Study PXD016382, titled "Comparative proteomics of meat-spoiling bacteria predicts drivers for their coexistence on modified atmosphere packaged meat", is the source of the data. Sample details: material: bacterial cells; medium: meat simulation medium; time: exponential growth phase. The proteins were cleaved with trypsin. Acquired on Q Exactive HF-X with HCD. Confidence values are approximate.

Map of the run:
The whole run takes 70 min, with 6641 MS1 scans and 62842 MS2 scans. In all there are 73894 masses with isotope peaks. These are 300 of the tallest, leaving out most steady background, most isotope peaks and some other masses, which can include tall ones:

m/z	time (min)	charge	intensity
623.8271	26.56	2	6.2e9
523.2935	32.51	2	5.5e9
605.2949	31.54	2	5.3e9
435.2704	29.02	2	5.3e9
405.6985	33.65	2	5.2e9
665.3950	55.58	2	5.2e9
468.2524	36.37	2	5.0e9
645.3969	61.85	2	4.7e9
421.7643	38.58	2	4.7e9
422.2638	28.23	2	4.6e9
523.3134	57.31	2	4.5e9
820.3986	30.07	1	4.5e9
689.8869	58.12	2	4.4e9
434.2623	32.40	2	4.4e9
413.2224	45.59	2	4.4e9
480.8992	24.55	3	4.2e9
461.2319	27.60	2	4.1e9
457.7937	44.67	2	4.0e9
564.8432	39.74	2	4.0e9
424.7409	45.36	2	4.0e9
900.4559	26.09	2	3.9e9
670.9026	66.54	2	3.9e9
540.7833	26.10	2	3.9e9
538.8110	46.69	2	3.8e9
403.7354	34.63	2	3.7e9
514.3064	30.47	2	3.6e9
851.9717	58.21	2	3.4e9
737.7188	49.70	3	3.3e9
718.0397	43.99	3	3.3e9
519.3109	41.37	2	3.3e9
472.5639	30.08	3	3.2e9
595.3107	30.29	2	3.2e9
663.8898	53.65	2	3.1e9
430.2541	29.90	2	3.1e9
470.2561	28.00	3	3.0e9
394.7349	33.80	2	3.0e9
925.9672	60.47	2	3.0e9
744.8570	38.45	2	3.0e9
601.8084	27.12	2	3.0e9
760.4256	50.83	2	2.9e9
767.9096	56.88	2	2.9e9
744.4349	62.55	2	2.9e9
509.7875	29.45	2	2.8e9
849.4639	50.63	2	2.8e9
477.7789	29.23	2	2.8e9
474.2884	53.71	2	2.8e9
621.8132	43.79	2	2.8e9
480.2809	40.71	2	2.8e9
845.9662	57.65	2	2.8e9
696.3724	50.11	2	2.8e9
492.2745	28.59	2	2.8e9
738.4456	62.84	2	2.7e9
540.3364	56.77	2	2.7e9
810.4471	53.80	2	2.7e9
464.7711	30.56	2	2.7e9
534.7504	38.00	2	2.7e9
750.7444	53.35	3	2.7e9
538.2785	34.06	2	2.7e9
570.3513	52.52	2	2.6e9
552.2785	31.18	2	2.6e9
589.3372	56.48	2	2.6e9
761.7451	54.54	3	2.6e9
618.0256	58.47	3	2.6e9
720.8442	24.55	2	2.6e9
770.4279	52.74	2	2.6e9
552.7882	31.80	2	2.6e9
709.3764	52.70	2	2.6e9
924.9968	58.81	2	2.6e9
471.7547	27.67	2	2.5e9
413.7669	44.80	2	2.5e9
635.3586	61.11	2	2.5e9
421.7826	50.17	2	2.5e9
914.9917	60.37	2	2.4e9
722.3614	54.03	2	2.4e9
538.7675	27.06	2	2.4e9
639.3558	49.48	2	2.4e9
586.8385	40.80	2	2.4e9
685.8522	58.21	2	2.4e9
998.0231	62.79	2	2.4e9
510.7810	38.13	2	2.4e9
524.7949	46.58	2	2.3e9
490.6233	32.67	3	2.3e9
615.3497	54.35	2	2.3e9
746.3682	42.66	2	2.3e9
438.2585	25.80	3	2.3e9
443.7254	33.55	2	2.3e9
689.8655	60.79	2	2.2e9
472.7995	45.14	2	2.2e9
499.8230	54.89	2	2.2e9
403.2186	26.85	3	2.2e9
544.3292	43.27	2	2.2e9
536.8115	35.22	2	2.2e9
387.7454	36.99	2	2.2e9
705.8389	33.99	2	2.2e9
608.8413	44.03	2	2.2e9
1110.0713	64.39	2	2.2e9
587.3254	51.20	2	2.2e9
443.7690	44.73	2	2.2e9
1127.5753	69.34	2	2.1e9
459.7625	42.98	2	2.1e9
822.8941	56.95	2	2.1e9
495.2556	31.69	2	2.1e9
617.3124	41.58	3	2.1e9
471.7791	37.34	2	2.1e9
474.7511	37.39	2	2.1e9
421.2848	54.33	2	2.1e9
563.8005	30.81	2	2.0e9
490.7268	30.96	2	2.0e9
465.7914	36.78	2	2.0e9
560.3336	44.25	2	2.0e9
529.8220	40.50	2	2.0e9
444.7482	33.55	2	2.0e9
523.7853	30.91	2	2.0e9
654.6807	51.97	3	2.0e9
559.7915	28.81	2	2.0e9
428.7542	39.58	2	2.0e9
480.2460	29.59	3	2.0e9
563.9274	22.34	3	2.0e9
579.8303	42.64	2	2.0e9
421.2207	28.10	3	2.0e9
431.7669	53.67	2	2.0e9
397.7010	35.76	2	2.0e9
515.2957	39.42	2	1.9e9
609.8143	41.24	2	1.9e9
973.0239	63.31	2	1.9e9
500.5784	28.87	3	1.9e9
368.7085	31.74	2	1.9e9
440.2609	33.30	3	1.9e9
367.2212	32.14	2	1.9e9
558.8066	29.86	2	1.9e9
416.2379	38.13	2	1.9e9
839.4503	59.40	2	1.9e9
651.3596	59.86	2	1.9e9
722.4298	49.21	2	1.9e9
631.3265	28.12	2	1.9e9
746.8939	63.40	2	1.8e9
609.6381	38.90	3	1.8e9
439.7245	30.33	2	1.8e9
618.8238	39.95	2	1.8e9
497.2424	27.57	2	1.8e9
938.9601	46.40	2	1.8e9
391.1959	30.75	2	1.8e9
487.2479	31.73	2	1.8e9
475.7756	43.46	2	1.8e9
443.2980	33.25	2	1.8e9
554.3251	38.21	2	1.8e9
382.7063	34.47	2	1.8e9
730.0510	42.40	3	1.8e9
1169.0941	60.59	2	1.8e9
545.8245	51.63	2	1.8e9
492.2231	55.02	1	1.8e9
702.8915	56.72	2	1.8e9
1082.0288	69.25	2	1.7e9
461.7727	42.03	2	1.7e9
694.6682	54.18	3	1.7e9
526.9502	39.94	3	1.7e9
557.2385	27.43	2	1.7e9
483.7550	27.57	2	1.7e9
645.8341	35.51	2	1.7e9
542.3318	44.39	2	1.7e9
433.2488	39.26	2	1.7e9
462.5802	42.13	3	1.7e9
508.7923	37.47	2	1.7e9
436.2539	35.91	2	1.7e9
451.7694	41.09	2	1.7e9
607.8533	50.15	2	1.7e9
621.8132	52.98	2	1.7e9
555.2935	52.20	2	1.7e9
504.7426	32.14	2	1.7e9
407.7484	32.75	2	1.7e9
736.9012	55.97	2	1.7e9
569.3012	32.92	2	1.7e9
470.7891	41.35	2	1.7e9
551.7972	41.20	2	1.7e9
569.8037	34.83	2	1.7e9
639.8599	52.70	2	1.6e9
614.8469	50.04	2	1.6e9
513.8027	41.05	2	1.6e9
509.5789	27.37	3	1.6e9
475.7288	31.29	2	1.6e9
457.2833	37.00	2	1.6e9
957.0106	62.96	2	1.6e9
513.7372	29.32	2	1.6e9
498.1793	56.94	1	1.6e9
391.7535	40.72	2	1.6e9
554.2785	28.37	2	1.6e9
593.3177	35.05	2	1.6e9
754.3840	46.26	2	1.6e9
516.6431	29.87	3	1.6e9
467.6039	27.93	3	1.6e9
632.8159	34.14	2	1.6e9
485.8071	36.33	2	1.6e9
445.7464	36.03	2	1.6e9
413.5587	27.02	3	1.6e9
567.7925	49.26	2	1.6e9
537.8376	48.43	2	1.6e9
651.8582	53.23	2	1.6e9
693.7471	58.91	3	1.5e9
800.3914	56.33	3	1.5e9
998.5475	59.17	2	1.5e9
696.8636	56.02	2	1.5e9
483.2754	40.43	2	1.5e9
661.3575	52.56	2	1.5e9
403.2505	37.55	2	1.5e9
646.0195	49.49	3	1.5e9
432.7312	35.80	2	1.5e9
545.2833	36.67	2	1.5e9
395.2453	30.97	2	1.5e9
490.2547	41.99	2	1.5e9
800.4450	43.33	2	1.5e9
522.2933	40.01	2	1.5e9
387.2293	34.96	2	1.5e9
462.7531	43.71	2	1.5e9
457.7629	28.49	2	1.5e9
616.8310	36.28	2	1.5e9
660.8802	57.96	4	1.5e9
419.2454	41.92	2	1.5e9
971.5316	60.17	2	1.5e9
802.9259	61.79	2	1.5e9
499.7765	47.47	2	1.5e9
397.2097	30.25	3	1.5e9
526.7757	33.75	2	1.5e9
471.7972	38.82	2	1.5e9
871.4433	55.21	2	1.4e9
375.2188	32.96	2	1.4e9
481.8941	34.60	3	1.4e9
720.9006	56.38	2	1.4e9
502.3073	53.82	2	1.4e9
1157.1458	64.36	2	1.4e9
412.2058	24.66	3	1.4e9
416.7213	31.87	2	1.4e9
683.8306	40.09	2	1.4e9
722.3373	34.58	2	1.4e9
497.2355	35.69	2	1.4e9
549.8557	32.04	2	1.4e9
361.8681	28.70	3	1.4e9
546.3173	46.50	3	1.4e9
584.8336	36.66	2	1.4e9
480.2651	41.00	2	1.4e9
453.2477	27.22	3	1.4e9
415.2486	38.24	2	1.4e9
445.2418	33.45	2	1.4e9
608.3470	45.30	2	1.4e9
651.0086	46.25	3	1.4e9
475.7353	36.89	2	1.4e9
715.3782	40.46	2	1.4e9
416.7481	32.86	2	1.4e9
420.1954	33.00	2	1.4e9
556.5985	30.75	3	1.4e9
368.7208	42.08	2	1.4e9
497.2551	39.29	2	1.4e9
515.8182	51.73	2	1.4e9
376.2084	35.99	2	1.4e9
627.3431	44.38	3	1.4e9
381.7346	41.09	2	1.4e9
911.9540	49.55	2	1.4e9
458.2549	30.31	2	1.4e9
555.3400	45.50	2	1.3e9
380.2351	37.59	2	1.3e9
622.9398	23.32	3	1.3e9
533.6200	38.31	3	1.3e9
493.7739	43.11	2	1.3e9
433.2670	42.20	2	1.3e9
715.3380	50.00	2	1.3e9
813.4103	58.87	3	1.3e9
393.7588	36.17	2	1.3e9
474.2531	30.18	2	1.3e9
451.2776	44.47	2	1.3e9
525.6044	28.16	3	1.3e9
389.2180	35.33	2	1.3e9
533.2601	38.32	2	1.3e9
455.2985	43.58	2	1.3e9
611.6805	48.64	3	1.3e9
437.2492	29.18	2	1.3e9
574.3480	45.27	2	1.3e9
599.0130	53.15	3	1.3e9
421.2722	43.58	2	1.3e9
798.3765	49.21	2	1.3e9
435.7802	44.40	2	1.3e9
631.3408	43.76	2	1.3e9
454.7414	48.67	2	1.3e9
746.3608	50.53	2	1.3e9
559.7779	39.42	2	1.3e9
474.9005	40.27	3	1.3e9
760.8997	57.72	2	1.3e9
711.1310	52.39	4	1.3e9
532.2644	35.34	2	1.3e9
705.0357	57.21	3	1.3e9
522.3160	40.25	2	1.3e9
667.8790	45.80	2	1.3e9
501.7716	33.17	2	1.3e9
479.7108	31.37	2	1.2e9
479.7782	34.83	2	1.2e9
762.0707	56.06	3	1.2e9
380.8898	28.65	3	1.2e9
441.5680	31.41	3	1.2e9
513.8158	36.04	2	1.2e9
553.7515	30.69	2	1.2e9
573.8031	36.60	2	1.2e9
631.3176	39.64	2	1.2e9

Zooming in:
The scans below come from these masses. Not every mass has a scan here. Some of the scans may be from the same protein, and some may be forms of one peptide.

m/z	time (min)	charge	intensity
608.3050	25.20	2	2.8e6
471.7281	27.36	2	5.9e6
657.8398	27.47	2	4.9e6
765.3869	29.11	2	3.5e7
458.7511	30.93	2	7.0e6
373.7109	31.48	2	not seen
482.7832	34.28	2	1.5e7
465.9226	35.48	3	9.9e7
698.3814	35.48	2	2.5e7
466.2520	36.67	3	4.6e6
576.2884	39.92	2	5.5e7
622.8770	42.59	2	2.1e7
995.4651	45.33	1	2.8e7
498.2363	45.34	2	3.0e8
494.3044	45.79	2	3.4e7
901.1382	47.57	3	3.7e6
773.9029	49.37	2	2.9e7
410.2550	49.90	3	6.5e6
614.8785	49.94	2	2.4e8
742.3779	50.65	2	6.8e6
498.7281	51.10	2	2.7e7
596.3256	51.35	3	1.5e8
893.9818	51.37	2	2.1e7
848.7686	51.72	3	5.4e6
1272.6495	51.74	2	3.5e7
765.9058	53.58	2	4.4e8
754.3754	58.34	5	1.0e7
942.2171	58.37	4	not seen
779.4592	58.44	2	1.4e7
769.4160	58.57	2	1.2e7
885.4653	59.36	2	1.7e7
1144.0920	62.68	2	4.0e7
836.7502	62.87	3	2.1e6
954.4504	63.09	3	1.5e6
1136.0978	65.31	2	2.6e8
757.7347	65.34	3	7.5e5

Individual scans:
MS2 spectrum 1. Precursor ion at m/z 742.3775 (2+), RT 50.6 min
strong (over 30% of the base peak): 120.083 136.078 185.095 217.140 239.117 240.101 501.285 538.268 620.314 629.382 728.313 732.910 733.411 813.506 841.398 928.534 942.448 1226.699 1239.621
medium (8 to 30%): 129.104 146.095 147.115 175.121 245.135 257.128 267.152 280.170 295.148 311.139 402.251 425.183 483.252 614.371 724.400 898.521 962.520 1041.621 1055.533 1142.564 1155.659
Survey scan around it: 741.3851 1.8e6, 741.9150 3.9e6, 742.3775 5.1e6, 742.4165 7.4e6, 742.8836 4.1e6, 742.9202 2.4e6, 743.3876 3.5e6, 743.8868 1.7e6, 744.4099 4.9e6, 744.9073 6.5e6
Putative peptide: MIPSLTLGC[Carbamidomethyl]GSYGK [99%]
Protein: Aldehyde-alcohol dehydrogenase (adhE, A0AAW9JXB7)
Matched peaks: 129.104 is y1-H2O; 136.078 is immonium Y; 147.115 is y1; 217.140 is a2; 245.135 is b2; 620.314 is y12²⁺; 728.313 is y7; 841.398 is y8; 942.448 is y9; 1055.533 is y10; 1142.564 is y11; 1239.621 is y12

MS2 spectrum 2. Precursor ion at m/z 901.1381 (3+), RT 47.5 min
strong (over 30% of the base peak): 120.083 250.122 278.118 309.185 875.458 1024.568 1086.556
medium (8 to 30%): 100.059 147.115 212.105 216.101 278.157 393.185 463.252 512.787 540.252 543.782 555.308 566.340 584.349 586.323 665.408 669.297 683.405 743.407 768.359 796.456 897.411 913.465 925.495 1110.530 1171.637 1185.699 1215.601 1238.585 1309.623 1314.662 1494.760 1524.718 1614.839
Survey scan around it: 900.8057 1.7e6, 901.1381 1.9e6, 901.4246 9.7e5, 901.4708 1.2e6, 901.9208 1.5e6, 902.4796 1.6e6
Putative peptide: RNNAVQIEVFSQVEPNPSTNTVEK selected as M+1 [90%]
Protein: Aldehyde-alcohol dehydrogenase (adhE, A0AAW9JXB7)
Matched peaks: 120.083 is immonium F; 147.115 is y1; 212.105 is int(PN); 216.101 is int(SQ); 278.157 is b5²⁺; 463.252 is b8²⁺; 512.787 is b9²⁺; 543.782 is y10²⁺; 555.308 is b5; 586.323 is b10²⁺; 743.407 is b13²⁺; 796.456 is b7; 875.458 is y8; 925.495 is b8; 1024.568 is b9; 1086.556 is y10; 1171.637 is b10; 1215.601 is y11; 1314.662 is y12; 1614.839 is b14

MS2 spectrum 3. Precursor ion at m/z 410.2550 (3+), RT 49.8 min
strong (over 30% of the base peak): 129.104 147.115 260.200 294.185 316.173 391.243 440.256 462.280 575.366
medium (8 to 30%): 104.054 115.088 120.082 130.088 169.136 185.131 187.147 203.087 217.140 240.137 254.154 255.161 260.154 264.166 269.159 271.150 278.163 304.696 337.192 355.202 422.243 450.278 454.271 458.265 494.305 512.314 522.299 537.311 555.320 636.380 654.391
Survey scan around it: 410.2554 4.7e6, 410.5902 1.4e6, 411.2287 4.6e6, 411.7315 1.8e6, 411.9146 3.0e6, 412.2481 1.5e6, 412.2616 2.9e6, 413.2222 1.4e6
Putative peptide: EKLSPVLAMIK [99%]
Protein: Aldehyde-alcohol dehydrogenase (adhE, A0AAW9JXB7)
Matched peaks: 104.054 is immonium M; 129.104 is y1-H2O; 130.088 is y1-NH3; 147.115 is y1; 185.131 is int(LA); 203.087 is int(AM); 240.137 is b2-H2O; 260.200 is y2; 269.159 is b5-H2O²⁺; 278.163 is b5²⁺; 316.173 is int(LAM); 391.243 is y3; 440.256 is b4-H2O; 458.265 is b4; 462.280 is y4; 537.311 is b5-H2O; 555.320 is b5; 575.366 is y5; 636.380 is b6-H2O; 654.391 is b6

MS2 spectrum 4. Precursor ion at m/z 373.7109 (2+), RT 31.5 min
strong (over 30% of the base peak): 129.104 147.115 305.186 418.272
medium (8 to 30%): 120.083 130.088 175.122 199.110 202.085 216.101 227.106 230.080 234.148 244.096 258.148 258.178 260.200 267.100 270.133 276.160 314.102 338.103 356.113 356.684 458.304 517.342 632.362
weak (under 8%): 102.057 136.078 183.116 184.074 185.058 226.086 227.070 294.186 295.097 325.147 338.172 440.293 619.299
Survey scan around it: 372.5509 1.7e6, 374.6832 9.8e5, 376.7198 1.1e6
Putative peptide: NDVIASK [99%]
Protein: Aldehyde-alcohol dehydrogenase (adhE, A0AAW9JXB7)
Matched peaks: 129.104 is y1-H2O; 130.088 is y1-NH3; 147.115 is y1; 202.085 is a2; 230.080 is b2; 234.148 is y2; 305.186 is y3; 418.272 is y4; 517.342 is y5

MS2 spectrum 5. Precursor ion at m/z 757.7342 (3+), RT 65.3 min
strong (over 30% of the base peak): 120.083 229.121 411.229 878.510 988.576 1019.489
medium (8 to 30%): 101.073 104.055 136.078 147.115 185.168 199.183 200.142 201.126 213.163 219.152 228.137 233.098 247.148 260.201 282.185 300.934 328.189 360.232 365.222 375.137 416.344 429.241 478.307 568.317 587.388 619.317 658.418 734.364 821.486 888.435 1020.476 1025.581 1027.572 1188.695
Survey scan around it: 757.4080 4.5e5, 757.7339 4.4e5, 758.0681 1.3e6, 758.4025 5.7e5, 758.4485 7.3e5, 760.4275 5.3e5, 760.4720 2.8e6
Putative peptide: VFLVC[Carbamidomethyl]DPGMVQFGYADLVIK [99%]
Protein: Aldehyde-alcohol dehydrogenase (adhE, A0AAW9JXB7)
Matched peaks: 101.073 is immonium Q; 104.055 is immonium M; 120.083 is immonium F; 136.078 is immonium Y; 147.115 is y1; 185.168 is int(LV-CO); 200.142 is int(VQ-CO); 201.126 is int(DL-CO); 213.163 is int(LV); 219.152 is a2; 228.137 is int(VQ); 229.121 is int(DL); 247.148 is b2; 260.201 is y2; 328.189 is int(DLV); 360.232 is b3; 375.137 is int(VC[Carbamidomethyl]D); 568.317 is y10-H2O²⁺; 587.388 is y5; 658.418 is y6; 734.364 is b6; 821.486 is y7; 878.510 is y8; 888.435 is b8; 1019.489 is b9; 1025.581 is y9

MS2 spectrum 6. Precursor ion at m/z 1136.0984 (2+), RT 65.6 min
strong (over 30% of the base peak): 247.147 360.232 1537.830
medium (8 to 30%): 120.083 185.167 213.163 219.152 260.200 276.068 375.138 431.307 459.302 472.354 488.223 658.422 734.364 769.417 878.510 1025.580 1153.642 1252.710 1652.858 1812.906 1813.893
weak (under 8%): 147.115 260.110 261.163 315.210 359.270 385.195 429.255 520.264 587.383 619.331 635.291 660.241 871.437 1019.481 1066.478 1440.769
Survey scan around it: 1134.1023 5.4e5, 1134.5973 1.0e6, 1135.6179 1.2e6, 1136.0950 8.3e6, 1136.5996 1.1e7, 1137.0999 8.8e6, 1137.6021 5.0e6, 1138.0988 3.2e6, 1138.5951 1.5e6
Same neutral mass as scan 5, at another charge and at about the same time. The peaks in common include scan 5's b6, b9, y1, y2, y5, y6, y8 and y9.
Putative peptide: VFLVC[Carbamidomethyl]DPGMVQFGYADLVIK [99%]
Protein: Aldehyde-alcohol dehydrogenase (adhE, A0AAW9JXB7)
Matched peaks: 120.083 is immonium F; 147.115 is y1; 185.167 is int(LV-CO); 213.163 is int(LV); 219.152 is a2; 247.147 is b2; 260.110 is int(VC[Carbamidomethyl]); 260.200 is y2; 261.163 is int(FL); 276.068 is int(C[Carbamidomethyl]D); 359.270 is y3; 360.232 is b3; 375.138 is int(VC[Carbamidomethyl]D); 385.195 is int(PGMV); 431.307 is a4; 459.302 is b4; 472.354 is y4; 488.223 is int(LVC[Carbamidomethyl]D); 520.264 is int(FLVC[Carbamidomethyl]); 587.383 is y5; 619.331 is b5; 658.422 is y6; 734.364 is b6; 769.417 is y14²⁺; 878.510 is y8; 1019.481 is b9; 1025.580 is y9; 1153.642 is y10; 1252.710 is y11; 1440.769 is y13; 1537.830 is y14; 1652.858 is y15

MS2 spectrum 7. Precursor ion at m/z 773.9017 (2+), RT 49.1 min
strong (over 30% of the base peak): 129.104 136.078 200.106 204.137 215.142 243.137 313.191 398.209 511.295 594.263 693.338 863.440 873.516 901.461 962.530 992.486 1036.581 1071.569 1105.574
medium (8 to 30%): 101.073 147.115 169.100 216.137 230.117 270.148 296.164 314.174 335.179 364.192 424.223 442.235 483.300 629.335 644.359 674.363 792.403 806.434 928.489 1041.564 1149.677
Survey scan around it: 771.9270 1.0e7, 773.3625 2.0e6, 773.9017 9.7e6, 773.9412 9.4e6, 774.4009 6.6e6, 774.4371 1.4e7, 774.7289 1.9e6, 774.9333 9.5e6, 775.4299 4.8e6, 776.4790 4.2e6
Putative peptide: EIAQLEAVVM[Oxidation]NEGK [99%]
Protein: Aldehyde-alcohol dehydrogenase (adhE, A0AAW9JXB7)
Matched peaks: 101.073 is immonium Q; 129.104 is y1-H2O; 147.115 is y1; 204.137 is y2; 215.142 is a2; 243.137 is b2; 296.164 is b3-H2O; 313.191 is int(IAQ); 314.174 is b3; 424.223 is b4-H2O; 442.235 is b4; 594.263 is y5; 629.335 is y6-CH4SO; 693.338 is y6; 792.403 is y7; 863.440 is y8; 928.489 is y9-CH4SO; 992.486 is y9; 1036.581 is b10-CH4SO; 1041.564 is y10-CH4SO; 1105.574 is y10
Probable second peptide in the scan: SLYLGIEQAQVGNR, charge 2, m/z 774.42; its peaks: 364.192 is b3; 644.359 is y6; 901.461 is y8; 1071.569 is y10

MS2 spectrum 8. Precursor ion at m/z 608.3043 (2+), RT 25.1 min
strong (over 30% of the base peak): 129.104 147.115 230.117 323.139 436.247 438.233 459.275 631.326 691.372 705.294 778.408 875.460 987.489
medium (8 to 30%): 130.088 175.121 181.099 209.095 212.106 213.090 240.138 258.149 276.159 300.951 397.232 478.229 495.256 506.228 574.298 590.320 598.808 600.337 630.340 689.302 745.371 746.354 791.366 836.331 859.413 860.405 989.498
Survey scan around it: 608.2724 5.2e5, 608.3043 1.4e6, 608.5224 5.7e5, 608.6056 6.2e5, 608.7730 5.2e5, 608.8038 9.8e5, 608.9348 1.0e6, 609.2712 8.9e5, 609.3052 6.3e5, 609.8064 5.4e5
Putative peptide: EPNPSTNTVEK [99%]
Protein: Aldehyde-alcohol dehydrogenase (adhE, A0AAW9JXB7)
Matched peaks: 129.104 is y1-H2O; 130.088 is y1-NH3; 147.115 is y1; 209.095 is b2-H2O; 212.106 is int(PN); 258.149 is y2-H2O; 276.159 is y2; 323.139 is b3-H2O; 438.233 is y8²⁺; 495.256 is y9²⁺; 590.320 is y5; 691.372 is y6; 778.408 is y7; 875.460 is y8; 989.498 is y9

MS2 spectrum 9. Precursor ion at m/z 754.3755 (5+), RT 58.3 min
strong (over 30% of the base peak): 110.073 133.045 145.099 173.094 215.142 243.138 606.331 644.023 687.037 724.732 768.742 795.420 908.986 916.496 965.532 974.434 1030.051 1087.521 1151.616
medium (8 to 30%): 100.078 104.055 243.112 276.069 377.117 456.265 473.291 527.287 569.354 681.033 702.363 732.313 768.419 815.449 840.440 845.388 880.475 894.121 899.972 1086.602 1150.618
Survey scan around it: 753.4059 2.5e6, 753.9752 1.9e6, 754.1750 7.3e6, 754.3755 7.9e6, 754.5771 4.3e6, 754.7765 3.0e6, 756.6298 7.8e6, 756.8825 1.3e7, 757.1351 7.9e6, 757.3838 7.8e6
Putative peptide: ATSTEHAFELC[Carbamidomethyl]DTMLELGGLGHSAAIHTLNDNLAR selected as M+2 [90%]
Protein: Aldehyde-alcohol dehydrogenase (adhE, A0AAW9JXB7)
Matched peaks: 104.055 is immonium M; 110.073 is immonium H; 133.045 is immonium C(cam); 145.099 is a2; 173.094 is b2; 215.142 is int(TL); 243.138 is int(EL); 276.069 is int(C[Carbamidomethyl]D); 377.117 is int(C[Carbamidomethyl]DT); 456.265 is y4-NH3; 473.291 is y4; 527.287 is y9²⁺; 606.331 is y18³⁺; 644.023 is y19³⁺; 687.037 is y20³⁺; 702.363 is y6; 724.732 is y21³⁺; 732.313 is b13²⁺; 768.419 is y22³⁺; 795.420 is y15²⁺; 815.449 is y7; 840.440 is y24³⁺; 845.388 is b8; 880.475 is y17²⁺; 908.986 is y18²⁺; 916.496 is y8; 965.532 is y19²⁺; 974.434 is b9; 1030.051 is y20²⁺; 1086.602 is y21²⁺; 1087.521 is b10

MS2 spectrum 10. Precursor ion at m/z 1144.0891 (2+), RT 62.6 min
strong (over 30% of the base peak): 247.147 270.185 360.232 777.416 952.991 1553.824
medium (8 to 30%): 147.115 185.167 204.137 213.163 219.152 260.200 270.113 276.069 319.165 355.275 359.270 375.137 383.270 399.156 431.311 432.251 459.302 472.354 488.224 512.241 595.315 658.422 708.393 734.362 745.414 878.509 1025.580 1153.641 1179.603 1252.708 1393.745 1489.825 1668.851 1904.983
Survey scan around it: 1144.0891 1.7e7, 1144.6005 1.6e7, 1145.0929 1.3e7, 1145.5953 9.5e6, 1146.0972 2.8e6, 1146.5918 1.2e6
Against scan 6, this peptide measures about 15.98 Da heavier. Shared peaks include that scan's y2, y3, y4, y6, y8, y9, y10 and y11. Shifted by that mass, divided by the ion's charge: scan 6's y14 to 1553.824, y14²⁺ to 777.416, y15 to 1668.851.
Putative peptide: VFLVC[Carbamidomethyl]DPGM[Oxidation]VQFGYADLVIK [90%]
Protein: Aldehyde-alcohol dehydrogenase (adhE, A0AAW9JXB7)
Matched peaks: 147.115 is y1; 185.167 is int(LV-CO); 213.163 is int(LV); 219.152 is a2; 247.147 is b2; 260.200 is y2; 270.113 is int(DPG); 276.069 is int(C[Carbamidomethyl]D); 359.270 is y3; 360.232 is b3; 375.137 is int(VC[Carbamidomethyl]D); 459.302 is b4; 472.354 is y4; 488.224 is int(LVC[Carbamidomethyl]D); 658.422 is y6; 734.362 is b6; 745.414 is y14-CH4SO²⁺; 777.416 is y14²⁺; 878.509 is y8; 1025.580 is y9; 1153.641 is y10; 1252.708 is y11; 1489.825 is y14-CH4SO; 1553.824 is y14; 1668.851 is y15

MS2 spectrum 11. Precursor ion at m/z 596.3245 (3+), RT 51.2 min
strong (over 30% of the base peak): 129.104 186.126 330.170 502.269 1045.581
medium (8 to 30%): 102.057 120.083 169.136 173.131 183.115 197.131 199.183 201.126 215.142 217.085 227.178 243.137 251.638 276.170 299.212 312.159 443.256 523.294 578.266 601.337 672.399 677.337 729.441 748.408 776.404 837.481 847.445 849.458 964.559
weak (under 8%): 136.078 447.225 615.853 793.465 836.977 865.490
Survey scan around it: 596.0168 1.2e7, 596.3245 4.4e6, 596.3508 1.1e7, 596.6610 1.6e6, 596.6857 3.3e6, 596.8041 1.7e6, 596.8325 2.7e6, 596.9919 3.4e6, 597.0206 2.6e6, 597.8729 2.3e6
Putative peptide: QKEIAQLEAVVMNEGK [90%]
Protein: Aldehyde-alcohol dehydrogenase (adhE, A0AAW9JXB7)
Matched peaks: 102.057 is immonium E; 129.104 is y1-H2O; 186.126 is y2-H2O; 330.170 is y6-H2O²⁺; 447.225 is y4; 578.266 is y5; 677.337 is y6; 776.404 is y7; 793.465 is b7-H2O; 847.445 is y8

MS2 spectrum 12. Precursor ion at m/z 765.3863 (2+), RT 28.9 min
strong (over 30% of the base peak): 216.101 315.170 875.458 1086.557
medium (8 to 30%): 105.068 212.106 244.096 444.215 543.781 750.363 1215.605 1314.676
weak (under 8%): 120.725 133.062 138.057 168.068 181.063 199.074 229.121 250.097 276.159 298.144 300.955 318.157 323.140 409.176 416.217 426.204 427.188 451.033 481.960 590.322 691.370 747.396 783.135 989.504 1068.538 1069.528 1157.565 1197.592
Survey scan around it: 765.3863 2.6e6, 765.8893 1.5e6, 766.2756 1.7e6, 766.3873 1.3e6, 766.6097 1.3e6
Compared with scan 8, this peptide measures about 314.16 Da heavier. Recurring here: scan 8's y2, y5, y6, y8 and y9.
Putative peptide: SQVEPNPSTNTVEK [99%]
Protein: Aldehyde-alcohol dehydrogenase (adhE, A0AAW9JXB7)
Matched peaks: 199.074 is b2-NH3; 212.106 is int(PN); 216.101 is b2; 229.121 is int(VE); 276.159 is y2; 298.144 is b3-NH3; 315.170 is b3; 416.217 is a4; 426.204 is b4-H2O; 427.188 is b4-NH3; 444.215 is b4; 543.781 is y10²⁺; 590.322 is y5; 691.370 is y6; 875.458 is y8; 989.504 is y9; 1068.538 is y10-H2O; 1069.528 is y10-NH3; 1086.557 is y10; 1197.592 is y11-H2O; 1215.605 is y11; 1314.676 is y12

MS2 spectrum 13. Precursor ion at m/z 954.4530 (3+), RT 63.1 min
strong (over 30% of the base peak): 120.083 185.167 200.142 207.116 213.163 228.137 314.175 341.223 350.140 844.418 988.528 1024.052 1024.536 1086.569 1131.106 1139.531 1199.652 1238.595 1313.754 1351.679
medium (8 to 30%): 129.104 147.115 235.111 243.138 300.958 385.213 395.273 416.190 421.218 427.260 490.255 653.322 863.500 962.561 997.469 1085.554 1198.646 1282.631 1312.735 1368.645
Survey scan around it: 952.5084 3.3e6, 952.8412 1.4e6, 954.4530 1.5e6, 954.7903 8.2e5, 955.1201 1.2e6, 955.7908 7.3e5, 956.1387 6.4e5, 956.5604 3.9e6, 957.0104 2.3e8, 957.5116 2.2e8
Putative peptide: SFDNGMIC[Carbamidomethyl]ASEQAVIVDEEIYDEVK [90%]
Protein: Aldehyde-alcohol dehydrogenase (adhE, A0AAW9JXB7)
Matched peaks: 120.083 is immonium F; 129.104 is y1-H2O; 147.115 is y1; 207.116 is a2; 235.111 is b2; 350.140 is b3; 427.260 is int(VIVD); 490.255 is y4; 653.322 is y5; 1139.531 is y9; 1238.595 is y10; 1351.679 is y11

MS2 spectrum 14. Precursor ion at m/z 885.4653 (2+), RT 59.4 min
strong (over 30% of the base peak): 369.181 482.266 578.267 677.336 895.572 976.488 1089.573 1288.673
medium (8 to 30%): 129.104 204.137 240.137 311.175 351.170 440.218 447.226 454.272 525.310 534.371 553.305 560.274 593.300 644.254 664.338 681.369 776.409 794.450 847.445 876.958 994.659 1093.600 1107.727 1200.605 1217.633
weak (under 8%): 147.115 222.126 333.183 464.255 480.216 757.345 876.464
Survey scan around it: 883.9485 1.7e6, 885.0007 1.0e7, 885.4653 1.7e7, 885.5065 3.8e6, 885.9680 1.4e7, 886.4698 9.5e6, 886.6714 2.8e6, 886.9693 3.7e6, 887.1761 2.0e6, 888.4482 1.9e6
Relative to scan 11, this peptide measures about 17.04 Da lighter. Recurring here: that scan's y4, y5, y6, y7 and y8.
Putative peptide: [Gln->pyro-Glu]-QKEIAQLEAVVMNEGK [90%]
Protein: Aldehyde-alcohol dehydrogenase (adhE, A0AAW9JXB7)
Matched peaks: 129.104 is y1-H2O; 147.115 is y1; 204.137 is y2; 222.126 is b2-H2O; 240.137 is b2; 333.183 is y3; 351.170 is b3-H2O; 369.181 is b3; 447.226 is y4; 454.272 is a4; 464.255 is b4-H2O; 482.266 is b4; 525.310 is a5; 553.305 is b5; 578.267 is y5; 664.338 is b6-NH3; 677.336 is y6; 681.369 is b6; 776.409 is y7; 794.450 is b7; 847.445 is y8; 876.464 is p-H2O²⁺; 876.958 is p-NH3²⁺; 976.488 is y9; 1089.573 is y10; 1093.600 is b10; 1200.605 is y11-NH3; 1217.633 is y11; 1288.673 is y12

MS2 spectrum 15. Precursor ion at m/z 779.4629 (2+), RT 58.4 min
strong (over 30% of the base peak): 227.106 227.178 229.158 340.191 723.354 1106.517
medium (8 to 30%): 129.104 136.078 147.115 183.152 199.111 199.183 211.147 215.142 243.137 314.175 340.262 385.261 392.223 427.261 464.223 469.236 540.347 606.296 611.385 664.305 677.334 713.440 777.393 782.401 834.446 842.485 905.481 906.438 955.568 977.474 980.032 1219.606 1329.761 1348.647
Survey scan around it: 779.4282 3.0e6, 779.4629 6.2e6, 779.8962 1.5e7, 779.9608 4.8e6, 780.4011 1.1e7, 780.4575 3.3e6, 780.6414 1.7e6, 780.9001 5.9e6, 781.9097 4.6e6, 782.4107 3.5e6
Putative peptide: ILIAEIAGAGEKYPL [99%]
Protein: Aldehyde-alcohol dehydrogenase (adhE, A0AAW9JXB7)
Matched peaks: 136.078 is immonium Y; 199.183 is a2; 211.147 is y2-H2O; 227.178 is b2; 229.158 is y2; 314.175 is int(IAE); 340.262 is b3; 392.223 is y3; 427.261 is int(LIAE); 540.347 is b5; 834.446 is y8; 905.481 is y9; 1329.761 is b13

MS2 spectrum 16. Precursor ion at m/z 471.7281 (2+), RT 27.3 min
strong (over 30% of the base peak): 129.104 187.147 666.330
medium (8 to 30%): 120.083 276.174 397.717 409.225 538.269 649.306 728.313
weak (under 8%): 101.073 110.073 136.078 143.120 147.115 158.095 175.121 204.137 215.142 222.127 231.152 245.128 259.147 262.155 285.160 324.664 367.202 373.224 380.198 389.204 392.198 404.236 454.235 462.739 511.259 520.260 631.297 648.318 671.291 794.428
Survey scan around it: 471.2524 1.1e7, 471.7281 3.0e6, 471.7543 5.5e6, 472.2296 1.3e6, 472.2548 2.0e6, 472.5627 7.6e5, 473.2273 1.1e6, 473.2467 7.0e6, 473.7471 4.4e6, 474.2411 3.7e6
Putative peptide: TLGC[Carbamidomethyl]GSYGK [98%]
Protein: Aldehyde-alcohol dehydrogenase (adhE, A0AAW9JXB7)
Matched peaks: 129.104 is y1-H2O; 136.078 is immonium Y; 147.115 is y1; 187.147 is a2; 204.137 is y2; 215.142 is b2; 367.202 is y3; 454.235 is y4; 511.259 is y5; 671.291 is y6; 728.313 is y7

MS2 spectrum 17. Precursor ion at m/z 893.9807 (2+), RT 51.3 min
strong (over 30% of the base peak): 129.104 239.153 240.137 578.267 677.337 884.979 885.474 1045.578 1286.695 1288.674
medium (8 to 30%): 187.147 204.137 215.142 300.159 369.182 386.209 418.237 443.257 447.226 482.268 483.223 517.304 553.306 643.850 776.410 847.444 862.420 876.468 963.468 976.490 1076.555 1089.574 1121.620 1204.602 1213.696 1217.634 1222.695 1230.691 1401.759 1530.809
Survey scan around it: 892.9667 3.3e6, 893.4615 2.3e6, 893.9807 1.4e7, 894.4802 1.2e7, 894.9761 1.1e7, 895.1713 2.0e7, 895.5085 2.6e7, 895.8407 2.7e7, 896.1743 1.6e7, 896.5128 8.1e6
Same neutral mass as scan 11, at another charge and at about the same time. Shared peaks include that scan's y4, y5, y6, y7 and y8.
Putative peptide: QKEIAQLEAVVMNEGK [99%]
Protein: Aldehyde-alcohol dehydrogenase (adhE, A0AAW9JXB7)
Matched peaks: 129.104 is y1-H2O; 204.137 is y2; 239.153 is b2-H2O; 240.137 is b2-NH3; 300.159 is int(EAV); 369.182 is b3-NH3; 386.209 is b3; 447.226 is y4; 482.268 is b4-NH3; 553.306 is b5-NH3; 578.267 is y5; 677.337 is y6; 776.410 is y7; 847.444 is y8; 884.979 is p-H2O²⁺; 885.474 is p-NH3²⁺; 976.490 is y9; 1089.574 is y10; 1217.634 is y11; 1288.674 is y12; 1401.759 is y13; 1530.809 is y14
Probable second peptide in the scan: GADGSLPLLTPM[Oxidation]SEVAGR, charge 2, m/z 893.96; its peaks: 862.420 is y8; 963.468 is y9; 1076.555 is y10; 1286.695 is y12

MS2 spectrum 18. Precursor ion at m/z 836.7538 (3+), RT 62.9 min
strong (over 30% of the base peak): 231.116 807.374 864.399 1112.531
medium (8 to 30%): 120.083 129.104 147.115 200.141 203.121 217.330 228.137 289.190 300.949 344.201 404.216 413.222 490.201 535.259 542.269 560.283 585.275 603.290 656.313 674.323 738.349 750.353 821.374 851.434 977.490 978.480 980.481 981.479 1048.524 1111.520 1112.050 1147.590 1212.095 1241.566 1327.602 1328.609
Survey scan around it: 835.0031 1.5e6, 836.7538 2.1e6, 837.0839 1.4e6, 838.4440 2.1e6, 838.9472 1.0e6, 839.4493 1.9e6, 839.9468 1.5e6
Putative peptide: GTEAMLAFNPDTIVALGGGSAMDAAK [99%]
Protein: Aldehyde-alcohol dehydrogenase (adhE, A0AAW9JXB7)
Matched peaks: 120.083 is immonium F; 129.104 is y1-H2O; 147.115 is y1; 200.141 is y2-H2O; 228.137 is int(LGG); 289.190 is y3; 404.216 is y4; 490.201 is b5; 535.259 is y5; 585.275 is b6-H2O; 603.290 is b6; 656.313 is b7-H2O; 674.323 is b7; 750.353 is y8; 807.374 is y9; 864.399 is y10; 977.490 is y11; 1048.524 is y12; 1147.590 is y13

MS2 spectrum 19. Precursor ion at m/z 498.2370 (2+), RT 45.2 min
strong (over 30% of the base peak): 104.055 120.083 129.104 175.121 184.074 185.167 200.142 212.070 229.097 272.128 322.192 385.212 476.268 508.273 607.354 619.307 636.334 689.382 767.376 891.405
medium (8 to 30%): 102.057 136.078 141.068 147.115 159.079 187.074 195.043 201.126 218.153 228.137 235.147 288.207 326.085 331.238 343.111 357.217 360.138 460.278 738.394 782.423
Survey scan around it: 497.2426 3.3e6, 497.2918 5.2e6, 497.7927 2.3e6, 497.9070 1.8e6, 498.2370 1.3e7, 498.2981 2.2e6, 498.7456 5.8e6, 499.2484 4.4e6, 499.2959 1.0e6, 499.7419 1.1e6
Putative peptide: NNMQWFR [99%]
Protein: Aldehyde-alcohol dehydrogenase (adhE, A0AAW9JXB7)
Matched peaks: 104.055 is immonium M; 120.083 is immonium F; 175.121 is y1; 212.070 is b2-NH3; 229.097 is b2; 322.192 is y2; 343.111 is b3-NH3; 360.138 is b3; 508.273 is y3; 619.307 is y4-NH3; 636.334 is y4; 767.376 is y5

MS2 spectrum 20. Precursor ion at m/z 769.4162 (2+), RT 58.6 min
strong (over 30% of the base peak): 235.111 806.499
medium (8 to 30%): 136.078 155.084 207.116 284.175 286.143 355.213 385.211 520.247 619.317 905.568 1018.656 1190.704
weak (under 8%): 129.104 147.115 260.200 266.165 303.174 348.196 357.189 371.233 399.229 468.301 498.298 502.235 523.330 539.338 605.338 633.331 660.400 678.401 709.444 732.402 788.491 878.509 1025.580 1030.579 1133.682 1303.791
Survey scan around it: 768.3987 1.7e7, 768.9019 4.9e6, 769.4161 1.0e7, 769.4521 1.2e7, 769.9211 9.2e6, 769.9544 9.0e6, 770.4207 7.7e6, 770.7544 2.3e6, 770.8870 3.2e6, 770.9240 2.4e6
Against scan 5, this peptide measures about 733.36 Da lighter. Shared peaks include that scan's y1, y2, y8 and y9.
Putative peptide: PGMVQFGYADLVIK [80%]; something else [20%]
Protein: Aldehyde-alcohol dehydrogenase (adhE, A0AAW9JXB7), if the peptide is right
Matched peaks: 129.104 is y1-H2O; 136.078 is immonium Y; 147.115 is y1; 155.084 is b2; 260.200 is y2; 878.509 is y8; 1025.580 is y9

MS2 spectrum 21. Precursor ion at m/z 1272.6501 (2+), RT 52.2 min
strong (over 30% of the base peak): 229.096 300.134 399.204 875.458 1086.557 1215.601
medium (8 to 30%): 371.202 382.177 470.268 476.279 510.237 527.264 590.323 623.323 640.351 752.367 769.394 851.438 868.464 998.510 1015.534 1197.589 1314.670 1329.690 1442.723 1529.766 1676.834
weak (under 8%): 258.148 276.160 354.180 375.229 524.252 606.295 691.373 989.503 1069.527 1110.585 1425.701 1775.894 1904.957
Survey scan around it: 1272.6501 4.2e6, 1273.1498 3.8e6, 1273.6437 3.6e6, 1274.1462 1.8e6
Compared with scan 12, the neutral mass is about 1014.53 Da heavier. Shared peaks include that scan's y2, y5, y6, y8, y9, y10, y11 and y12. Shifted by that mass: that scan's b3 to 1329.690 (b12 here).
Putative peptide: NNAVQIEVFSQVEPNPSTNTVEK [99%]
Protein: Aldehyde-alcohol dehydrogenase (adhE, A0AAW9JXB7)
Matched peaks: 229.096 is b2; 258.148 is y2-H2O; 276.160 is y2; 300.134 is b3; 375.229 is y3; 382.177 is b4-NH3; 399.204 is b4; 470.268 is int(VQIE); 476.279 is y4; 510.237 is b5-NH3; 527.264 is b5; 590.323 is y5; 623.323 is b6-NH3; 640.351 is b6; 691.373 is y6; 752.367 is b7-NH3; 769.394 is b7; 851.438 is b8-NH3; 868.464 is b8; 875.458 is y8; 989.503 is y9; 998.510 is b9-NH3; 1015.534 is b9; 1069.527 is y10-NH3; 1086.557 is y10; 1197.589 is y11-H2O; 1215.601 is y11; 1314.670 is y12; 1329.690 is b12; 1425.701 is y13-NH3; 1442.723 is y13; 1529.766 is y14; 1676.834 is y15; 1775.894 is y16; 1904.957 is y17

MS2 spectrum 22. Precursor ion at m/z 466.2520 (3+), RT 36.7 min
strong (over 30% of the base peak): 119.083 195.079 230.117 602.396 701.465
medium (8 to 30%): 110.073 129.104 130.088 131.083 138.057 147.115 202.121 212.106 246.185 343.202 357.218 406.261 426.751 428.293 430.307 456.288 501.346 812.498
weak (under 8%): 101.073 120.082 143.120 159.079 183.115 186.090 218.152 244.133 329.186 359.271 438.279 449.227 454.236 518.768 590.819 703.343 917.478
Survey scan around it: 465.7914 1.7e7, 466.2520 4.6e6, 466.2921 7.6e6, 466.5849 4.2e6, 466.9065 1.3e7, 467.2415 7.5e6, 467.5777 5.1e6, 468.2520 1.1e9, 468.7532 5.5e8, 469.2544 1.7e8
Putative peptide: SAAIHTLDDNLAR [25%]; something else [75%]
Protein: Aldehyde-alcohol dehydrogenase (adhE, A0AAW9JXB7) (or a close relative), if the peptide is right
Matched peaks: 110.073 is immonium H; 131.083 is a2; 159.079 is b2; 202.121 is a3; 212.106 is b3-H2O; 230.117 is b3; 343.202 is b4; 518.768 is y9-H2O²⁺; 703.343 is y6; 917.478 is y8

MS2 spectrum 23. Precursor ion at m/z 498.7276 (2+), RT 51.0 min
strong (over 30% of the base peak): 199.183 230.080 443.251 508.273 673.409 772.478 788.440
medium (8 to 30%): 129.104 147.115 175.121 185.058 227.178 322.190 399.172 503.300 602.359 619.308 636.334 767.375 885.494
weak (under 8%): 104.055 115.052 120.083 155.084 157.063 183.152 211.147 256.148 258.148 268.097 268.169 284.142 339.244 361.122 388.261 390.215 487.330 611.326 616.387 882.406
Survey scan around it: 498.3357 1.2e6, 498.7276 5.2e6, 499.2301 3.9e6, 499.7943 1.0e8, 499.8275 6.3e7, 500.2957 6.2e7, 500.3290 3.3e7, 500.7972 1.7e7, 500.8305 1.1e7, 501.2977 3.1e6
Against scan 19, the neutral mass is about 0.98 Da heavier. Shared peaks include that scan's y1, y2, y3, y4 and y5. Shifted by that mass: scan 19's b2 to 230.080, b3 to 361.122.
Putative peptide: NN[Deamidated]MQWFR [95%]; N[Deamidated]NMQWFR [5%]
Protein: Aldehyde-alcohol dehydrogenase (adhE, A0AAW9JXB7)
Matched peaks (first sequence): 104.055 is immonium M; 120.083 is immonium F; 175.121 is y1; 230.080 is b2; 322.190 is y2; 361.122 is b3; 508.273 is y3; 619.308 is y4-NH3; 636.334 is y4; 767.375 is y5; 882.406 is y6

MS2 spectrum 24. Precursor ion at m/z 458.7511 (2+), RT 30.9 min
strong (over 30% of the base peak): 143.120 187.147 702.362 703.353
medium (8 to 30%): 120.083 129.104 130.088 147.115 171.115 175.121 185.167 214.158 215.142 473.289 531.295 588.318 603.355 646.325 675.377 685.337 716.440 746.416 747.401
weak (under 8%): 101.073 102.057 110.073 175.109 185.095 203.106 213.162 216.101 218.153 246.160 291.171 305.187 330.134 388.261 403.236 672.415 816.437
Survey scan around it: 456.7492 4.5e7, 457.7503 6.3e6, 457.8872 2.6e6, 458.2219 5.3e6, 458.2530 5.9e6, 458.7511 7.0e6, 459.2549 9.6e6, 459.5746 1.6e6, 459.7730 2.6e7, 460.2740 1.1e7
Putative peptide: TLNDNLAR [99%]
Protein: Aldehyde-alcohol dehydrogenase (adhE, A0AAW9JXB7)
Matched peaks: 175.121 is y1; 187.147 is a2; 215.142 is b2; 246.160 is y2; 473.289 is y4; 588.318 is y5; 685.337 is y6-NH3; 702.362 is y6

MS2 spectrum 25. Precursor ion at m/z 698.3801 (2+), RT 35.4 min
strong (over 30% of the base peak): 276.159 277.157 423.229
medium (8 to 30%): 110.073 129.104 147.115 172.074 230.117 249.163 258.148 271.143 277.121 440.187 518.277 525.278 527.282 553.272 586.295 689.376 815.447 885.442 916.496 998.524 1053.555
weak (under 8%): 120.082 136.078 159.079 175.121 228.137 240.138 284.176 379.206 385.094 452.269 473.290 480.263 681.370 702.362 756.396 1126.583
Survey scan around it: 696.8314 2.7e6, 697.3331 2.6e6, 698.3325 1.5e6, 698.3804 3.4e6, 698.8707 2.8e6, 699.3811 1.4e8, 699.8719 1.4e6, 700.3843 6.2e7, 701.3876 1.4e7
Compared with scan 24, this peptide measures about 479.26 Da heavier. Recurring here: that scan's y1, y4 and y6.
Putative peptide: SAAIHTLNDNLAR [99%]
Protein: Aldehyde-alcohol dehydrogenase (adhE, A0AAW9JXB7)
Matched peaks: 110.073 is immonium H; 159.079 is b2; 175.121 is y1; 230.117 is b3; 452.269 is a5; 473.290 is y4; 480.263 is b5; 518.277 is y9-H2O²⁺; 527.282 is y9²⁺; 689.376 is p-H2O²⁺; 702.362 is y6; 815.447 is y7; 916.496 is y8; 1053.555 is y9

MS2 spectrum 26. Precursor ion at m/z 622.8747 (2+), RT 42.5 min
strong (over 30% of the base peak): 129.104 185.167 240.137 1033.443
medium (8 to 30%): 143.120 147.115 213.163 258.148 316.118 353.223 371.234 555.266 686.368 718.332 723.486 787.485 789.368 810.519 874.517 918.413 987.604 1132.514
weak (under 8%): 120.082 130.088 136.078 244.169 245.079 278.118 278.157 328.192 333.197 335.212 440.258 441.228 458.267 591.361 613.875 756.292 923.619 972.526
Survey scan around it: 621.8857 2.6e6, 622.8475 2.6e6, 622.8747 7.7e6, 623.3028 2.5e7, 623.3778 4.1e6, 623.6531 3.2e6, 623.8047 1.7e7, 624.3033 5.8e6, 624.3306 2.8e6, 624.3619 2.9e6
Compared with scan 3, this peptide measures about 15.99 Da heavier. Shared peaks include that scan's b4 and y1. Moved by the same mass: scan 3's y5 to 591.361.
Putative peptide: EKLSPVLAM[Oxidation]IK [99%]
Protein: Aldehyde-alcohol dehydrogenase (adhE, A0AAW9JXB7)
Matched peaks: 129.104 is y1-H2O; 130.088 is y1-NH3; 147.115 is y1; 240.137 is b2-H2O; 258.148 is b2; 353.223 is b3-H2O; 371.234 is b3; 440.258 is b4-H2O; 458.267 is b4; 591.361 is y5; 613.875 is p-H2O²⁺; 723.486 is y7-CH4SO; 787.485 is y7; 810.519 is y8-CH4SO; 874.517 is y8; 987.604 is y9
Probable second peptide in the scan: LVDEAYNYMK, charge 2, m/z 623.30; its peaks: 213.163 is b2; 278.157 is y2; 328.192 is b3; 555.266 is y4; 718.332 is y5; 789.368 is y6; 918.413 is y7; 1033.443 is y8; 1132.514 is y9

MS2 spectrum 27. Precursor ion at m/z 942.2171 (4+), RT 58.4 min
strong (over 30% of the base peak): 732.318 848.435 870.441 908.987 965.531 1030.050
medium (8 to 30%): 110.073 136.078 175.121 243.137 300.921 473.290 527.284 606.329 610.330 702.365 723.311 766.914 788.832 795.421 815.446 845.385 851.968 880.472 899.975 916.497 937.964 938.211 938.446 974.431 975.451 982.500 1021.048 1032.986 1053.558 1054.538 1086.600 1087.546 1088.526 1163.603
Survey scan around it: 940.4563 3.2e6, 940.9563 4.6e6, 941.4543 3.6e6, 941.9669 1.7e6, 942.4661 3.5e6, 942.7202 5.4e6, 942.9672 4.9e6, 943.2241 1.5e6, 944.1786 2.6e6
Relative to scan 25, the neutral mass is about 2370.09 Da heavier. Shared peaks include that scan's y1, y4, y6, y7, y8, y9 and y9²⁺.
Putative peptide: ATSTEHAFELC[Carbamidomethyl]DTMLELGGLGHSAAIHTLNDNLAR [99%]
Protein: Aldehyde-alcohol dehydrogenase (adhE, A0AAW9JXB7)
Matched peaks: 110.073 is immonium H; 175.121 is y1; 243.137 is int(EL); 473.290 is y4; 527.284 is y9²⁺; 606.329 is y18³⁺; 610.330 is y11-H2O²⁺; 702.365 is y6; 723.311 is b13-H2O²⁺; 732.318 is b13²⁺; 766.914 is y14²⁺; 788.832 is b14-H2O²⁺; 795.421 is y15²⁺; 815.446 is y7; 845.385 is b8; 851.968 is y16²⁺; 880.472 is y17²⁺; 899.975 is y18-H2O²⁺; 908.987 is y18²⁺; 916.497 is y8; 937.964 is p-NH3⁴⁺; 938.211 is p-NH3⁴⁺+i; 965.531 is y19²⁺; 974.431 is b9; 975.451 is b17²⁺; 1021.048 is y20-H2O²⁺; 1030.050 is y20²⁺; 1053.558 is y9; 1086.600 is y21²⁺

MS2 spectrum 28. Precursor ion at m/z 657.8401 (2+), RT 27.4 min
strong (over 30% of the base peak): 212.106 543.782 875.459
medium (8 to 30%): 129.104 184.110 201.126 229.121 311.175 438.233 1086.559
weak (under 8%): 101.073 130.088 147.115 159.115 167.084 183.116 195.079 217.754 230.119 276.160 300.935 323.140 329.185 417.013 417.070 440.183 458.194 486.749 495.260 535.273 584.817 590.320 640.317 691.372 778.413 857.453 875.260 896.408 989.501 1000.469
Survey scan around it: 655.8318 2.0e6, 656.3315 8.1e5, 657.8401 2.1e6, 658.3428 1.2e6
Relative to scan 8, the neutral mass is about 99.07 Da heavier. Shared peaks include that scan's y2, y5, y6, y7, y8, y8²⁺, y9 and y9²⁺.
Putative peptide: VEPNPSTNTVEK [99%]
Protein: Aldehyde-alcohol dehydrogenase (adhE, A0AAW9JXB7)
Matched peaks: 129.104 is y1-H2O; 130.088 is y1-NH3; 147.115 is y1; 184.110 is int(PN-CO); 201.126 is a2; 212.106 is int(PN); 229.121 is b2; 276.160 is y2; 438.233 is y8²⁺; 495.260 is y9²⁺; 535.273 is y10-NH3²⁺; 543.782 is y10²⁺; 590.320 is y5; 691.372 is y6; 778.413 is y7; 857.453 is y8-H2O; 875.459 is y8; 989.501 is y9; 1086.559 is y10

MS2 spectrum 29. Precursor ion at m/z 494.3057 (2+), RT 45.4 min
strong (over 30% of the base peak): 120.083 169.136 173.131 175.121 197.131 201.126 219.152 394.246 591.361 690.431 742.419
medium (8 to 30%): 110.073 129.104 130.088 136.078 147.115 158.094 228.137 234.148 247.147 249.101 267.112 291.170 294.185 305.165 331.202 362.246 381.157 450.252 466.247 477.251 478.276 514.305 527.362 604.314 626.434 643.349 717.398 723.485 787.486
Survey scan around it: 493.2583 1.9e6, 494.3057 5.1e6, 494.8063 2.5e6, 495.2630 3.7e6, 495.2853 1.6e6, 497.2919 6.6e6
Compared with scan 26, the neutral mass is about 257.14 Da lighter. The peaks in common include scan 26's y1, y5 and y7. Shifted by that mass: scan 26's b4 to 201.126 (b2 here).
Putative peptide: LSPVLAM[Oxidation]IK [99%]
Protein: Aldehyde-alcohol dehydrogenase (adhE, A0AAW9JXB7)
Matched peaks: 129.104 is y1-H2O; 130.088 is y1-NH3; 147.115 is y1; 173.131 is a2; 201.126 is b2; 362.246 is y7-CH4SO²⁺; 394.246 is y7²⁺; 478.276 is y4; 527.362 is y5-CH4SO; 591.361 is y5; 626.434 is y6-CH4SO; 690.431 is y6; 723.485 is y7-CH4SO; 787.486 is y7

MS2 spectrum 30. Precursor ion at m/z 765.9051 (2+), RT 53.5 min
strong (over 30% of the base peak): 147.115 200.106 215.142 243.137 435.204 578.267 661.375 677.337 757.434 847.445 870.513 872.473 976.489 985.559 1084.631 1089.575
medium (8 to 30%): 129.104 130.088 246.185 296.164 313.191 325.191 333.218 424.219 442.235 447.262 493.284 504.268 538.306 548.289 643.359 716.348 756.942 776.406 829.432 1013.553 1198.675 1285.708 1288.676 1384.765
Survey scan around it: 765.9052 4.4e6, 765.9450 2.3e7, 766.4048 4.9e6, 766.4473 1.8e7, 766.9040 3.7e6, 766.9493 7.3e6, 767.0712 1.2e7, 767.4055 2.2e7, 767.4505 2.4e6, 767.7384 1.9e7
Against scan 7, the neutral mass is about 15.99 Da lighter. The peaks in common include that scan's b2, b4 and y1. Moved by the same mass: that scan's y5 to 578.267, y6 to 677.337, y7 to 776.406, y8 to 847.445, y9 to 976.489.
Putative peptide: EIAQLEAVVMNEGK [99%]
Protein: Aldehyde-alcohol dehydrogenase (adhE, A0AAW9JXB7)
Matched peaks: 129.104 is y1-H2O; 130.088 is y1-NH3; 147.115 is y1; 200.106 is int(AQ); 215.142 is a2; 243.137 is b2; 296.164 is b3-H2O; 313.191 is int(IAQ); 442.235 is b4; 578.267 is y5; 677.337 is y6; 776.406 is y7; 829.432 is y8-H2O; 847.445 is y8; 976.489 is y9; 1089.575 is y10; 1288.676 is y12
Probable second peptide in the scan: RYDLIPNLVNSVK, charge 2, m/z 765.95; its peaks: 246.185 is y2; 333.218 is y3; 435.204 is b3; 447.262 is y4; 548.289 is b4; 661.375 is b5; 870.513 is y8; 872.473 is b7; 985.559 is b8; 1084.631 is b9; 1198.675 is b10; 1285.708 is b11

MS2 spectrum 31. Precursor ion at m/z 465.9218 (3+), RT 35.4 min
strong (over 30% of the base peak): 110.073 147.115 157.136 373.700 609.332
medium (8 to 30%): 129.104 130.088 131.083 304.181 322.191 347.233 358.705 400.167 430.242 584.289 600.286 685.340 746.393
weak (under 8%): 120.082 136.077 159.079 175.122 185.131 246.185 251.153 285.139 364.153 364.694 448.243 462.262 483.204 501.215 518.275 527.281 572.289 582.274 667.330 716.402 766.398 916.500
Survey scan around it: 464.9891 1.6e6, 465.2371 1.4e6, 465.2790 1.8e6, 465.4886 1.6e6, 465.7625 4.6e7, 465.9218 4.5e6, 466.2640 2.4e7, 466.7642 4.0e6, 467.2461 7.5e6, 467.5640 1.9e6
Putative peptide: SAAIHTLNDNLAR [30%]; something else [70%]
Protein: Aldehyde-alcohol dehydrogenase (adhE, A0AAW9JXB7), if the peptide is right
Matched peaks: 110.073 is immonium H; 131.083 is a2; 159.079 is b2; 175.122 is y1; 518.275 is y9-H2O²⁺; 527.281 is y9²⁺; 916.500 is y8

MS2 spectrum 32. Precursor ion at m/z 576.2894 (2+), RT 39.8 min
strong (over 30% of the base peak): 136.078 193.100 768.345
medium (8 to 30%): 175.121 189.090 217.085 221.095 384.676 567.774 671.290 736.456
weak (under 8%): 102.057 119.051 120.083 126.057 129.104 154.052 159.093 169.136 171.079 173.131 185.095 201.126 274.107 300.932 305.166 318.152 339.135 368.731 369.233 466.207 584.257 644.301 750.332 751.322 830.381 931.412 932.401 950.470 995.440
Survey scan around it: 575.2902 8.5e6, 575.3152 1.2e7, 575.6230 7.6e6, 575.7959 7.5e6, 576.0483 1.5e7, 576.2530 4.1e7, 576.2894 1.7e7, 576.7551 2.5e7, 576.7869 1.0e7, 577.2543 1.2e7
Putative peptide: RNNMQWFR [90%]
Protein: Aldehyde-alcohol dehydrogenase (adhE, A0AAW9JXB7)
Matched peaks: 120.083 is immonium F; 159.093 is immonium W; 175.121 is y1; 305.166 is y2-NH3; 567.774 is p-NH3²⁺; 644.301 is b5; 750.332 is y5-NH3; 830.381 is b6; 995.440 is y7

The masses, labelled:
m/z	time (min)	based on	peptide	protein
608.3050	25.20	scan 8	EPNPSTNTVEK	adhE
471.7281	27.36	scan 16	TLGC[Carbamidomethyl]GSYGK	adhE
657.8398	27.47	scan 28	VEPNPSTNTVEK	adhE
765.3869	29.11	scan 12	SQVEPNPSTNTVEK	adhE
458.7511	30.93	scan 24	TLNDNLAR	adhE
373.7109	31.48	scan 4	NDVIASK	adhE
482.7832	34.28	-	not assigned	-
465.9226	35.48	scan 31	SAAIHTLNDNLAR (only a guess)	adhE, if the peptide is right
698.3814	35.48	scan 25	SAAIHTLNDNLAR	adhE
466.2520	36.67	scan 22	SAAIHTLDDNLAR (only a guess)	adhE (or a close relative), if the peptide is right
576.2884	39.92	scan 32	RNNMQWFR	adhE
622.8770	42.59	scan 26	EKLSPVLAM[Oxidation]IK	adhE
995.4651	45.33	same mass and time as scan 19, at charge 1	NNMQWFR	adhE
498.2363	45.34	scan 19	NNMQWFR	adhE
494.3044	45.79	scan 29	LSPVLAM[Oxidation]IK	adhE
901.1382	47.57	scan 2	RNNAVQIEVFSQVEPNPSTNTVEK selected as M+1	adhE
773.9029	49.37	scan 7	EIAQLEAVVM[Oxidation]NEGK	adhE
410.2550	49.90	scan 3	EKLSPVLAMIK	adhE
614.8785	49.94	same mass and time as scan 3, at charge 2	EKLSPVLAMIK	adhE
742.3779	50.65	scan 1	MIPSLTLGC[Carbamidomethyl]GSYGK	adhE
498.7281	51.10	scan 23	NN[Deamidated]MQWFR (site uncertain)	adhE
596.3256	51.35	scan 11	QKEIAQLEAVVMNEGK	adhE
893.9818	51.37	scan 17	QKEIAQLEAVVMNEGK	adhE
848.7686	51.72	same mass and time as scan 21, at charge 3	NNAVQIEVFSQVEPNPSTNTVEK	adhE
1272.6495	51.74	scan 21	NNAVQIEVFSQVEPNPSTNTVEK	adhE
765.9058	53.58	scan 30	EIAQLEAVVMNEGK	adhE
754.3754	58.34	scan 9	ATSTEHAFELC[Carbamidomethyl]DTMLELGGLGHSAAIHTLNDNLAR selected as M+2	adhE
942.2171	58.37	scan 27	ATSTEHAFELC[Carbamidomethyl]DTMLELGGLGHSAAIHTLNDNLAR	adhE
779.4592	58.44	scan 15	ILIAEIAGAGEKYPL	adhE
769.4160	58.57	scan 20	PGMVQFGYADLVIK (uncertain)	adhE, if the peptide is right
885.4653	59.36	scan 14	[Gln->pyro-Glu]-QKEIAQLEAVVMNEGK	adhE
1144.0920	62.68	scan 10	VFLVC[Carbamidomethyl]DPGM[Oxidation]VQFGYADLVIK	adhE
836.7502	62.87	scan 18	GTEAMLAFNPDTIVALGGGSAMDAAK	adhE
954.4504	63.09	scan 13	SFDNGMIC[Carbamidomethyl]ASEQAVIVDEEIYDEVK	adhE
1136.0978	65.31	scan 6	VFLVC[Carbamidomethyl]DPGMVQFGYADLVIK	adhE
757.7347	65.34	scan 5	VFLVC[Carbamidomethyl]DPGMVQFGYADLVIK	adhE

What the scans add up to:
- Scans 1, 2, 3, 4, 5, 6, 7, 8, 9, 10, 11, 12, 13, 14, 15, 16, 17, 18, 19, 21, 23, 24, 25, 26, 27, 28, 29, 30 and 32: 21 peptides of Aldehyde-alcohol dehydrogenase (adhE, A0AAW9JXB7). These scans cover residues 245-276, 289-304, 333-347, 350-395, 424-437, 459-466, 490-509 and 514-563 of its 869 residues. Scans 20, 22 and 31 may belong here too.